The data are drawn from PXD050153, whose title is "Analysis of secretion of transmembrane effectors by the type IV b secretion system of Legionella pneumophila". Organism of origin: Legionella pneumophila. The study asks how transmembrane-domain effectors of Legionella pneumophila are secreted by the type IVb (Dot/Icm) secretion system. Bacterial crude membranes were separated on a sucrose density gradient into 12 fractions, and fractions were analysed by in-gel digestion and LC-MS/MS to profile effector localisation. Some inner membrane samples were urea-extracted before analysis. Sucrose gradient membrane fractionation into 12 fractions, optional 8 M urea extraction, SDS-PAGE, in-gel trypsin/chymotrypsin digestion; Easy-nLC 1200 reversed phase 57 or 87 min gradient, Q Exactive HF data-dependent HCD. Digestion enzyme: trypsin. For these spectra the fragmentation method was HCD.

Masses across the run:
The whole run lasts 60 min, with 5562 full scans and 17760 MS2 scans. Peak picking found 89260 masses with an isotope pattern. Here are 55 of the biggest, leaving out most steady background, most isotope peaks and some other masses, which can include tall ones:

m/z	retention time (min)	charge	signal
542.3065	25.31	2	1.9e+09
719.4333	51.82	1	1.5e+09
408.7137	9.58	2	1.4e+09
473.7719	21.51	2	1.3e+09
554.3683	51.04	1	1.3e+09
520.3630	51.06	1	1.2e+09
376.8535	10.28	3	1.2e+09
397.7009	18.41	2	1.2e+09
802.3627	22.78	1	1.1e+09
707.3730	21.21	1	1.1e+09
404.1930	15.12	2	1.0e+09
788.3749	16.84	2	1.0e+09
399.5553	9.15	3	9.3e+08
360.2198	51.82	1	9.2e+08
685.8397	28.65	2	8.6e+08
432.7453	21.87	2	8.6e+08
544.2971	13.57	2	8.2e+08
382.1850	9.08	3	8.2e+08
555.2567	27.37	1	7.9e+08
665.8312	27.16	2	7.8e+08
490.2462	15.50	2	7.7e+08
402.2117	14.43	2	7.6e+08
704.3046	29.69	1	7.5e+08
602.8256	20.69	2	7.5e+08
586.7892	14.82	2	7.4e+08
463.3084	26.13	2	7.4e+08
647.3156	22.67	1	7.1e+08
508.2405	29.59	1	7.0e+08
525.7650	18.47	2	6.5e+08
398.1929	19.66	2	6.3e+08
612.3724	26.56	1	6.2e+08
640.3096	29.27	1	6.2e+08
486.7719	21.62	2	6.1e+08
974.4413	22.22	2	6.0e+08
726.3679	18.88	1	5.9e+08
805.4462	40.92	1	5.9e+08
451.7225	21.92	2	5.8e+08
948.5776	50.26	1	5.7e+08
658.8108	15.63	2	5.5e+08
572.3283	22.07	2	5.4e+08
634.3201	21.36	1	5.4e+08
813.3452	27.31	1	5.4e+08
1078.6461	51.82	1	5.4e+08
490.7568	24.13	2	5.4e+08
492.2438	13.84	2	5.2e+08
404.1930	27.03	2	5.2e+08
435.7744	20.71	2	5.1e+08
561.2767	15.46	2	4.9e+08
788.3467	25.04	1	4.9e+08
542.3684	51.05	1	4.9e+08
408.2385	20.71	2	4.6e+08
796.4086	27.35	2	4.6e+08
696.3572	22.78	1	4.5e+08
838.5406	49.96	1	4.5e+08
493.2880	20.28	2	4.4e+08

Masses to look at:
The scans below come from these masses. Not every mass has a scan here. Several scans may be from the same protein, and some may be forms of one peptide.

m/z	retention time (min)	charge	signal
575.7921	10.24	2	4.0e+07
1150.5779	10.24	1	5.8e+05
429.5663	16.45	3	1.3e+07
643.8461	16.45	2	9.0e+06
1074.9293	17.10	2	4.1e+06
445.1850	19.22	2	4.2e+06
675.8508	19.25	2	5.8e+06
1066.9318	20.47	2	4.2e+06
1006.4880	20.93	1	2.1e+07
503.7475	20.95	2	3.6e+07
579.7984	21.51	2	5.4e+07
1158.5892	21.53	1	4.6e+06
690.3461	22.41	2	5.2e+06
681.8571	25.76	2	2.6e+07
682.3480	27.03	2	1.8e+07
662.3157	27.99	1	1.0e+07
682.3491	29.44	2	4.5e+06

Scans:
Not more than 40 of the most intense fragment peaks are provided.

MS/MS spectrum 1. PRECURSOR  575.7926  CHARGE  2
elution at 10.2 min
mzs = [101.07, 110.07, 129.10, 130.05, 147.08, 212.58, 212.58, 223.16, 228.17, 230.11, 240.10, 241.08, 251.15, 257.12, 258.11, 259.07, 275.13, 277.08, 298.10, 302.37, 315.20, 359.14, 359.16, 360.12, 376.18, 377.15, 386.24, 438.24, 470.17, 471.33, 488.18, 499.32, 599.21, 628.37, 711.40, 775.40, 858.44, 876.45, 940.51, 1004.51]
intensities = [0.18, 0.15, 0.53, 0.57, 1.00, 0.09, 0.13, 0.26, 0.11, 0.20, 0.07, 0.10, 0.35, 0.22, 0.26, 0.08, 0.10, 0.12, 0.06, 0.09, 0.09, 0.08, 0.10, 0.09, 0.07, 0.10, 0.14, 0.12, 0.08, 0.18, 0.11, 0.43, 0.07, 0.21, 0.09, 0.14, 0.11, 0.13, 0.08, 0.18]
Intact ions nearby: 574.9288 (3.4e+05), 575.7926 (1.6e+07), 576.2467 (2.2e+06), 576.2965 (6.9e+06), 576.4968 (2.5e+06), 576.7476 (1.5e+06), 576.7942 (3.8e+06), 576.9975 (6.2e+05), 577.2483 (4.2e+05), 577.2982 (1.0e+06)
Peak identities: 147.08 y1 +Q, 275.13 y2 +Q, 376.18 y3 +T, 228.17 b2 +KV, 315.20 b3 +S, 386.24 b4 +A, 499.32 b5 +I, 628.37 b6 +E, 775.40 b7 +M[Oxidation], 876.45 b8 +T, 1004.51 b9 +Q, 130.05 y1-NH3, 257.12 y2-H2O, 258.11 y2-NH3, 359.16 y3-NH3, 711.40 b7-CH4SO, 858.44 b8-H2O, 940.51 b9-CH4SO, 471.33 a5, 230.11 internal TQ, 259.07 internal EM[Oxidation]-H2O, 277.08 internal EM[Oxidation], 359.14 internal M[Oxidation]TQ-H2O, 377.15 internal M[Oxidation]TQ, 101.07 imm. Q
ID: KVSAIEM[Oxidation]TQQ
Posterior probability: 99%

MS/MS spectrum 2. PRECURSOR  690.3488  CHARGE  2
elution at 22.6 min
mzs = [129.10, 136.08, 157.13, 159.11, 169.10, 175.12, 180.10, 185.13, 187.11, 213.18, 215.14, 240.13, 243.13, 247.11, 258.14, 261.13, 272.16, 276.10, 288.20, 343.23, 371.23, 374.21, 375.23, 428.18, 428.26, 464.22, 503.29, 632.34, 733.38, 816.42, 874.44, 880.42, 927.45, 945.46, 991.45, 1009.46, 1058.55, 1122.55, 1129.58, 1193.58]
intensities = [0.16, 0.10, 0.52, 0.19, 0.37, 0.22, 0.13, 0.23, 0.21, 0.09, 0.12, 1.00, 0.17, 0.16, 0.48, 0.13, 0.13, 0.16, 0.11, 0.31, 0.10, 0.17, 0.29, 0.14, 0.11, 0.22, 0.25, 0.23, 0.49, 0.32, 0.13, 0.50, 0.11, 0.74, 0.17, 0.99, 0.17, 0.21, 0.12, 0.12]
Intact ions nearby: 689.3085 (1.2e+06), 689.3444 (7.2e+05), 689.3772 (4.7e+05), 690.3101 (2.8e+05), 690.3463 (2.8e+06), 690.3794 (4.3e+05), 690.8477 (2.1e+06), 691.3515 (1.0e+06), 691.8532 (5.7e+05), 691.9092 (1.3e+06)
Peak identities: 175.12 y1 +R, 288.20 y2 +L, 375.23 y3 +S, 503.29 y4 +Q, 632.34 y5 +Q[Deamidated], 733.38 y6 +T, 880.42 y7 +M[Oxidation], 1009.46 y8 +E, 1122.55 y9 +I, 1193.58 y10 +A, 187.11 b2 +VS, 258.14 b3 +A, 371.23 b4 +I, 816.42 y7-CH4SO, 945.46 y8-CH4SO, 991.45 y8-H2O, 1058.55 y9-CH4SO, 1129.58 y10-CH4SO, 169.10 b2-H2O, 240.13 b3-H2O, 159.11 a2, 343.23 a4, 157.13 internal AI-CO, 185.13 internal AI, 215.14 internal IE-CO, 243.13 internal IE, 272.16 internal SAI
ID: VSAIEM[Oxidation]TQ[Deamidated]QSLR
Posterior probability: 95%

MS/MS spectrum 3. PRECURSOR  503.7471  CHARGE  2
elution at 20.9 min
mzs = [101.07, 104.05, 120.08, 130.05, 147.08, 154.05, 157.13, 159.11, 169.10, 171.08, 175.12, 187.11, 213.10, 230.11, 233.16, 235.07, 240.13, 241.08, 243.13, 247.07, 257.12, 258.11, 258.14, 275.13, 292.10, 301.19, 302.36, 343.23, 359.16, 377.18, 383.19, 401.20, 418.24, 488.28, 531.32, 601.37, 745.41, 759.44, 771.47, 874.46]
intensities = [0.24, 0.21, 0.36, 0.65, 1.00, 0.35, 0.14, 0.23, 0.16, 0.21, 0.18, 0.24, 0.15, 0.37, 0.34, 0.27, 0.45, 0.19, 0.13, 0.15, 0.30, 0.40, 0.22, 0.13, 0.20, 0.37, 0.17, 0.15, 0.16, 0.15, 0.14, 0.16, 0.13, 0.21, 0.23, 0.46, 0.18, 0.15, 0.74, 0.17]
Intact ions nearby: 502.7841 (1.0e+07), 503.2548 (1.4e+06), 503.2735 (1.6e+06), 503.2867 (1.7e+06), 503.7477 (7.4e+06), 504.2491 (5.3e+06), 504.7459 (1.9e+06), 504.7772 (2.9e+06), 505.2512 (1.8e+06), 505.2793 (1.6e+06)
Peak identities: 147.08 y1 +Q, 275.13 y2 +Q, 187.11 b2 +VS, 258.14 b3 +A, 130.05 y1-NH3, 257.12 y2-H2O, 258.11 y2-NH3, 359.16 y3-NH3, 169.10 b2-H2O, 240.13 b3-H2O, 159.11 a2, 401.20 internal SAIE, 101.07 imm. Q, 104.05 imm. M
ID: VSAIEMTQQ
Posterior probability: 99%

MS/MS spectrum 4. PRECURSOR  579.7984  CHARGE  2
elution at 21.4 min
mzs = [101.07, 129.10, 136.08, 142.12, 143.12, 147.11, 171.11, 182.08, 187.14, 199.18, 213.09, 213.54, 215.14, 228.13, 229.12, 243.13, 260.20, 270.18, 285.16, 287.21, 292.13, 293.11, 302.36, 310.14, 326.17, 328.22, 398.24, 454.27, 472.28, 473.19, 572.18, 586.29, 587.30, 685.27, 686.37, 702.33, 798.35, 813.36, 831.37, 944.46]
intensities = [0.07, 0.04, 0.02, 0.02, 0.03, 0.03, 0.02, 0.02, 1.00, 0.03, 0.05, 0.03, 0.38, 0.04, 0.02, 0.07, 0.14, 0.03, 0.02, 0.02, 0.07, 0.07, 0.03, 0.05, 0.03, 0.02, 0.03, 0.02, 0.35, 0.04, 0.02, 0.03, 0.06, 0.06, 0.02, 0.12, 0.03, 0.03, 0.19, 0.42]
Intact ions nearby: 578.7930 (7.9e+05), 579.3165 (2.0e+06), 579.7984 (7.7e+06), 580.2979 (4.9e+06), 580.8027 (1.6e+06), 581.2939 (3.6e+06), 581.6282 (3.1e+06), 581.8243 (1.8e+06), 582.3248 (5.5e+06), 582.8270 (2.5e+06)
Peak identities: 147.11 y1 +K, 260.20 y2 +L, 472.28 y4 +PD, 587.30 y5 +D, 702.33 y6 +D, 831.37 y7 +E, 944.46 y8 +I, 215.14 b2 +TI, 328.22 b3 +I, 129.10 y1-H2O, 454.27 y4-H2O, 813.36 y7-H2O, 187.14 a2, 213.09 internal DP, 229.12 internal DL, 243.13 internal IE, 326.17 internal PDL, 473.19 internal IEDD
ID: TIIEDDPDLK
Posterior probability: 99%

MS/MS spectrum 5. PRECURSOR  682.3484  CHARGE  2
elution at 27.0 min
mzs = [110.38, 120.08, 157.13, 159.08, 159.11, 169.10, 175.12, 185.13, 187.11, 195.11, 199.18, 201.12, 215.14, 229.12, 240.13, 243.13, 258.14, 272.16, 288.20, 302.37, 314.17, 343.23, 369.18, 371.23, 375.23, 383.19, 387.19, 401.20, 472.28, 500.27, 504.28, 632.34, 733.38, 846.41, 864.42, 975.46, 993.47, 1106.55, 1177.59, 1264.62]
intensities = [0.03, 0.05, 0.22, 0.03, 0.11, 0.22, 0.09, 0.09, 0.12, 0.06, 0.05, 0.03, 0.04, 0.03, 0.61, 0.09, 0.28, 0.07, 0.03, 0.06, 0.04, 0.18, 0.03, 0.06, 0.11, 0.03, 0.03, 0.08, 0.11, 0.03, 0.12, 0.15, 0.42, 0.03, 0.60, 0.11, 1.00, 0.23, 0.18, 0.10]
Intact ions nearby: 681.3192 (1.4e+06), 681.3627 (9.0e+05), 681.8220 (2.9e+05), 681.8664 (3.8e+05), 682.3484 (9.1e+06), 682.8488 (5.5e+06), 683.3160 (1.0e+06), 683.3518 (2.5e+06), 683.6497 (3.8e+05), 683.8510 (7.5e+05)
Relative to scan 2, the neutral mass is about 16.00 Da lighter. Shared peaks include scan 2's b2, b3, b4, y1, y2, y3, y5 and y6. Moved by the same mass: that scan's y7 to 864.42, y8 to 993.47, y9 to 1106.55, y10 to 1177.59.
Peak identities: 175.12 y1 +R, 288.20 y2 +L, 375.23 y3 +S, 504.28 y4 +Q[Deamidated], 632.34 y5 +Q, 733.38 y6 +T, 864.42 y7 +M, 993.47 y8 +E, 1106.55 y9 +I, 1177.59 y10 +A, 1264.62 y11 +S, 187.11 b2 +VS, 258.14 b3 +A, 371.23 b4 +I, 500.27 b5 +E, 846.41 y7-H2O, 975.46 y8-H2O, 169.10 b2-H2O, 240.13 b3-H2O, 159.11 a2, 343.23 a4, 472.28 a5, 157.13 internal AI-CO, 159.08 internal SA, 185.13 internal AI, 201.12 internal SL, 215.14 internal IE-CO, 243.13 internal IE, 272.16 internal SAI, 314.17 internal AIE, 401.20 internal SAIE
ID: VSAIEMTQQ[Deamidated]SLR
Posterior probability: 95%

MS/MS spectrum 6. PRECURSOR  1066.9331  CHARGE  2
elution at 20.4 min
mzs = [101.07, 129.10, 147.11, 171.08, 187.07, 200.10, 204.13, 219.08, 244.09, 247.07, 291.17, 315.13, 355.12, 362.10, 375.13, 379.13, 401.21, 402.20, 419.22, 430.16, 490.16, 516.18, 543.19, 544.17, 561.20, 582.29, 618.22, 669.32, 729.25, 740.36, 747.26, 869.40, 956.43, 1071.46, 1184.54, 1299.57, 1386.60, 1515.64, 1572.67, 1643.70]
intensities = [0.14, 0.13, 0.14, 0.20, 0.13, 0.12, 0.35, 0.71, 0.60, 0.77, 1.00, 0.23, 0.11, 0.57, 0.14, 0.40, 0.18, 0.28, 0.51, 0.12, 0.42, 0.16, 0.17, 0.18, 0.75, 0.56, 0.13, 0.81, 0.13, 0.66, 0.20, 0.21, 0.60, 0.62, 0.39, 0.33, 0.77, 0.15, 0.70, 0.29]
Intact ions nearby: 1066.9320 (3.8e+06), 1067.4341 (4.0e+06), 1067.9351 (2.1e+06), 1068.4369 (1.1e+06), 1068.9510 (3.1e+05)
Peak identities: 147.11 y1 +K, 204.13 y2 +G, 291.17 y3 +S, 419.22 y4 +Q, 582.29 y5 +Y, 669.32 y6 +S, 740.36 y7 +A, 869.40 y8 +E, 956.43 y9 +S, 1071.46 y10 +D, 1184.54 y11 +L, 1299.57 y12 +D, 1386.60 y13 +S, 1515.64 y14 +E, 1572.67 y15 +G, 1643.70 y16 +A, 247.07 b2 +DM, 362.10 b3 +D, 490.16 b4 +Q, 561.20 b5 +A, 618.22 b6 +G, 747.26 b7 +E, 129.10 y1-H2O, 401.21 y4-H2O, 402.20 y4-NH3, 543.19 b5-H2O, 544.17 b5-NH3, 729.25 b7-H2O, 219.08 a2, 187.07 internal GE, 200.10 internal QA, 244.09 internal DQ, 315.13 internal DQA, 375.13 internal MDQ, 101.07 imm. Q
ID: DMDQAGESDLDSEASYQSGK
Posterior probability: 99%

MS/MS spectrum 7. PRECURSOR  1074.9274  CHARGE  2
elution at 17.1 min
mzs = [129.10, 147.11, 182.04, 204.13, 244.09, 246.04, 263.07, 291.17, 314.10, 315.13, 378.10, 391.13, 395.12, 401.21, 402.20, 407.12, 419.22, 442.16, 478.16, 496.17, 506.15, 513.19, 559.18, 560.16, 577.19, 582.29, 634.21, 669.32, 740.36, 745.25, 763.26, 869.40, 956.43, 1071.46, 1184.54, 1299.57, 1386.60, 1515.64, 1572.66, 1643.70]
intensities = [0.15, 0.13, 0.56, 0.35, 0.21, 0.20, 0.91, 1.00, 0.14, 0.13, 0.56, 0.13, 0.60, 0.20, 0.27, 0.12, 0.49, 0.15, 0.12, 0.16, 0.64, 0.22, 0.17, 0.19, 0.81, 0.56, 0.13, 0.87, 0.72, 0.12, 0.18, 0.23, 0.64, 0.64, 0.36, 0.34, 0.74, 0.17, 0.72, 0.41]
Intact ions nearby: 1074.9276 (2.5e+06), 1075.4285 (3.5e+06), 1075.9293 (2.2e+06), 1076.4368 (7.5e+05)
Against scan 6, the neutral mass is about 15.99 Da heavier. Shared peaks include that scan's y9, y10, y11, y12, y13, y14, y15 and y16. Moved by the same mass: that scan's b2 to 263.07, b3 to 378.10, b4 to 506.15, b5 to 577.19, b6 to 634.21.
Peak identities: 147.11 y1 +K, 204.13 y2 +G, 291.17 y3 +S, 419.22 y4 +Q, 582.29 y5 +Y, 669.32 y6 +S, 740.36 y7 +A, 869.40 y8 +E, 956.43 y9 +S, 1071.46 y10 +D, 1184.54 y11 +L, 1299.57 y12 +D, 1386.60 y13 +S, 1515.64 y14 +E, 1572.66 y15 +G, 1643.70 y16 +A, 263.07 b2 +DM[Oxidation], 378.10 b3 +D, 506.15 b4 +Q, 577.19 b5 +A, 634.21 b6 +G, 763.26 b7 +E, 129.10 y1-H2O, 401.21 y4-H2O, 402.20 y4-NH3, 314.10 b3-CH4SO, 442.16 b4-CH4SO, 513.19 b5-CH4SO, 559.18 b5-H2O, 560.16 b5-NH3, 745.25 b7-H2O, 478.16 a4, 244.09 internal DQ, 315.13 internal DQA, 391.13 internal M[Oxidation]DQ
ID: DM[Oxidation]DQAGESDLDSEASYQSGK
Posterior probability: 99%

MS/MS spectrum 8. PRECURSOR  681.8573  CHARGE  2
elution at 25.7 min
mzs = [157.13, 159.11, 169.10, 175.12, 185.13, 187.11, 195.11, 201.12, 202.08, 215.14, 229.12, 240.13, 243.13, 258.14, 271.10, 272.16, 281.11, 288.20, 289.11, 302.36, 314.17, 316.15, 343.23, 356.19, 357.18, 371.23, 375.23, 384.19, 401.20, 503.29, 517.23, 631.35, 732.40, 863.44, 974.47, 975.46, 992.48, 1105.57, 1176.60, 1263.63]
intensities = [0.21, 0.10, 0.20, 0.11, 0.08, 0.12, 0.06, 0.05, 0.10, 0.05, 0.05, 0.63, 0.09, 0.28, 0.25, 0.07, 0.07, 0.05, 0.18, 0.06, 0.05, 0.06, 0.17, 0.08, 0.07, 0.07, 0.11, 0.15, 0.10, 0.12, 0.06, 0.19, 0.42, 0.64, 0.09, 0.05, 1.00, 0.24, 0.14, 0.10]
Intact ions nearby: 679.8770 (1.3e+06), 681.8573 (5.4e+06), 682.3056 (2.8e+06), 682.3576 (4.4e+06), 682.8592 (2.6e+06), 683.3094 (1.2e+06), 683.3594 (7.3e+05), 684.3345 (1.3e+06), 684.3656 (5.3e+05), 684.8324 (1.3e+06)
Relative to scan 5, the neutral mass is about 0.98 Da lighter. The peaks in common include scan 5's b2, b3, b4, y1, y2 and y3. Shifted by that mass: that scan's y4 to 503.29, y5 to 631.35, y6 to 732.40, y7 to 863.44, y8 to 992.48.
Peak identities: 175.12 y1 +R, 288.20 y2 +L, 375.23 y3 +S, 503.29 y4 +Q, 631.35 y5 +Q, 732.40 y6 +T, 863.44 y7 +M, 992.48 y8 +E, 1105.57 y9 +I, 1176.60 y10 +A, 1263.63 y11 +S, 187.11 b2 +VS, 258.14 b3 +A, 371.23 b4 +I, 974.47 y8-H2O, 975.46 y8-NH3, 169.10 b2-H2O, 240.13 b3-H2O, 159.11 a2, 343.23 a4, 157.13 internal AI-CO, 185.13 internal AI, 201.12 internal SL, 215.14 internal IE-CO, 243.13 internal IE, 272.16 internal SAI, 314.17 internal AIE, 401.20 internal SAIE
ID: VSAIEMTQQSLR
Posterior probability: 99%

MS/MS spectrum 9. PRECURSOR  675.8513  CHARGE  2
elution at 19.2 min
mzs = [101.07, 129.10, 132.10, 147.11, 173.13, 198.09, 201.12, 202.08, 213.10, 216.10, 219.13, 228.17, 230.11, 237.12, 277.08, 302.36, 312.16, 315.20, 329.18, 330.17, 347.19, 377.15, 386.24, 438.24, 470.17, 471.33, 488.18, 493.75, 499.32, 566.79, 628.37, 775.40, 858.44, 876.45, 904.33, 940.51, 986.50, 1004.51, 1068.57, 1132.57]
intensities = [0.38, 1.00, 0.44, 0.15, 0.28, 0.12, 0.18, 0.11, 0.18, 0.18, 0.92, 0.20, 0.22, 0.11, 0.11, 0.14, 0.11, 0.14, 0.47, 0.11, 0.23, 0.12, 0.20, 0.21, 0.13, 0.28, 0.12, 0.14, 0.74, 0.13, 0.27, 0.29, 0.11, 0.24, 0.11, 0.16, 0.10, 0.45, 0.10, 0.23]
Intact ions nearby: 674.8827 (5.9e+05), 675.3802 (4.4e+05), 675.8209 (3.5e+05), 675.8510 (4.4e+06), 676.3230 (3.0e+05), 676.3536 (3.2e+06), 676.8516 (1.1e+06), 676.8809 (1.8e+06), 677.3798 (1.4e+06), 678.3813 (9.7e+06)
Relative to scan 1, this peptide measures about 200.12 Da heavier. Recurring here: scan 1's b2, b3, b4, b5, b6, b7, b8 and b9. Shifted by that mass: scan 1's y1 to 347.19 (y3 here).
Peak identities: 132.10 y1 +L, 219.13 y2 +S, 347.19 y3 +Q, 228.17 b2 +KV, 315.20 b3 +S, 386.24 b4 +A, 499.32 b5 +I, 628.37 b6 +E, 775.40 b7 +M[Oxidation], 876.45 b8 +T, 1004.51 b9 +Q, 1132.57 b10 +Q, 566.79 b10++, 201.12 y2-H2O, 329.18 y3-H2O, 330.17 y3-NH3, 858.44 b8-H2O, 940.51 b9-CH4SO, 986.50 b9-H2O, 493.75 b9-H2O++, 1068.57 b10-CH4SO, 471.33 a5, 198.09 internal QS-H2O, 216.10 internal QS, 230.11 internal TQ, 277.08 internal EM[Oxidation], 377.15 internal M[Oxidation]TQ, 101.07 imm. Q
ID: KVSAIEM[Oxidation]TQQSL
Posterior probability: 99%

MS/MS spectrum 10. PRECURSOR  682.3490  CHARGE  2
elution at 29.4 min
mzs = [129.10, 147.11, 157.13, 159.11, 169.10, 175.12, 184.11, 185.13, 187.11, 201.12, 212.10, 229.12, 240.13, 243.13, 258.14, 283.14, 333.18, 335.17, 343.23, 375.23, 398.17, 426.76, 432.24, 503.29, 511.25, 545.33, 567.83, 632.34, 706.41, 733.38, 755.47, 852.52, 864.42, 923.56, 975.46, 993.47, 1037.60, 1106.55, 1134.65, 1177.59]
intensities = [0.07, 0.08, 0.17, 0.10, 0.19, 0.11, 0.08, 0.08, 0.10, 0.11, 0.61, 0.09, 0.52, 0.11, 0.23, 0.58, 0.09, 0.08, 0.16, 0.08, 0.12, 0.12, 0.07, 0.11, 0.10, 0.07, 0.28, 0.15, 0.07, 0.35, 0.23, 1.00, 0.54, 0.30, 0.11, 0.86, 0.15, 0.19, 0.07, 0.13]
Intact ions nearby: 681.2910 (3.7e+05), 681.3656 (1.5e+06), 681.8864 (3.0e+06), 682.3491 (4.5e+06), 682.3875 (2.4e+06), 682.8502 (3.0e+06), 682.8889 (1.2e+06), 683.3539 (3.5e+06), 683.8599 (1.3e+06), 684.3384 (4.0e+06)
The same precursor as scan 5, but 2 min later. A modification may sit on another residue here, which would move the fragments between the two sites. The peaks in common include that scan's y1, y3, y5, y6, y7, y8, y9 and y10.
Peak identities: 175.12 y1 +R, 375.23 y3 +SL, 503.29 y4 +Q, 632.34 y5 +Q[Deamidated], 733.38 y6 +T, 864.42 y7 +M, 993.47 y8 +E, 1106.55 y9 +I, 1177.59 y10 +A, 187.11 b2 +VS, 258.14 b3 +A, 975.46 y8-H2O, 169.10 b2-H2O, 240.13 b3-H2O, 159.11 a2, 157.13 internal AI-CO, 185.13 internal AI, 201.12 internal SL, 243.13 internal IE
ID: VSAIEMTQ[Deamidated]QSLR
Posterior probability: 95%

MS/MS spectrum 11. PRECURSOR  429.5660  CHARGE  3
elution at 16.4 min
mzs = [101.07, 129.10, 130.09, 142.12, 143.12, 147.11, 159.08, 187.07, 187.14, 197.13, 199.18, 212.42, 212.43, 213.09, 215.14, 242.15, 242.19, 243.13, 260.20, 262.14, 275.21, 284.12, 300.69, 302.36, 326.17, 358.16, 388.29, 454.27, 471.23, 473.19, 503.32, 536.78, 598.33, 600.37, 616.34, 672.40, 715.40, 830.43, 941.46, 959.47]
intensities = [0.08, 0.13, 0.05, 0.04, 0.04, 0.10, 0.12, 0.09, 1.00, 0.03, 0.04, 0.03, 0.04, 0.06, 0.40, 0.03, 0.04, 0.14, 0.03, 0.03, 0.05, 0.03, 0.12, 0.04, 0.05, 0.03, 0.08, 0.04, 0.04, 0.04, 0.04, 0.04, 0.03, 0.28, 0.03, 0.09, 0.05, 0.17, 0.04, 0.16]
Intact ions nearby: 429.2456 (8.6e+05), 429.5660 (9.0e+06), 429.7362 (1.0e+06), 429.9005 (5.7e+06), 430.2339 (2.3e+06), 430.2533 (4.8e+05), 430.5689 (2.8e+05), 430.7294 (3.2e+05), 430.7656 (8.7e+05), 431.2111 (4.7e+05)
Compared with scan 4, this peptide measures about 128.09 Da heavier. Shared peaks include scan 4's b2 and y1. Moved by the same mass: scan 4's y2 to 388.29 (y3 here), y4 to 600.37 (y5 here), y5 to 715.40 (y6 here), y6 to 830.43 (y7 here), y7 to 959.47 (y8 here).
Peak identities: 147.11 y1 +K, 275.21 y2 +K, 388.29 y3 +L, 503.32 y4 +D, 600.37 y5 +P, 300.69 y5++, 715.40 y6 +D, 830.43 y7 +D, 959.47 y8 +E, 536.78 y9++ +I, 215.14 b2 +TI, 129.10 y1-H2O, 130.09 y1-NH3, 941.46 y8-H2O, 471.23 y8-H2O++, 197.13 b2-H2O, 187.14 a2, 213.09 internal DP, 242.19 internal LK, 243.13 internal IE, 326.17 internal PDL, 358.16 internal IED, 454.27 internal PDLK, 473.19 internal IEDD
ID: TIIEDDPDLKK
Posterior probability: 99%

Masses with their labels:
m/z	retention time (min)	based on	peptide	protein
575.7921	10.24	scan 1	KVSAIEM[Oxidation]TQQ	dotF
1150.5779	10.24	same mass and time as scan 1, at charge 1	KVSAIEM[Oxidation]TQQ	dotF
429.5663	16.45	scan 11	TIIEDDPDLKK	dotF
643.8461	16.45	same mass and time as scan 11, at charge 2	TIIEDDPDLKK	dotF
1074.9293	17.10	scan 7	DM[Oxidation]DQAGESDLDSEASYQSGK	dotF
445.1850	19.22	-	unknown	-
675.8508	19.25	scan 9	KVSAIEM[Oxidation]TQQSL	dotF
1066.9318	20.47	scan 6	DMDQAGESDLDSEASYQSGK	dotF
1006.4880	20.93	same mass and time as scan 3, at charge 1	VSAIEMTQQ	dotF
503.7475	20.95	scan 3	VSAIEMTQQ	dotF
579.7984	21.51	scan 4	TIIEDDPDLK	dotF
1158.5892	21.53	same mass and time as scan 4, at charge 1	TIIEDDPDLK	dotF
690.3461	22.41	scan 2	VSAIEM[Oxidation]TQ[Deamidated]QSLR	dotF
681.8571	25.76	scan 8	VSAIEMTQQSLR	dotF
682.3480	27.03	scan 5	VSAIEMTQQ[Deamidated]SLR	dotF
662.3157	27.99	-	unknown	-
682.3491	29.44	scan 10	VSAIEMTQ[Deamidated]QSLR	dotF

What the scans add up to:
- Scans 1, 2, 3, 4, 5, 6, 7, 8, 9, 10 and 11: 7 peptides of DotF (dotF, O54615). These scans cover residues 21-40 and 116-139 of its 269 residues.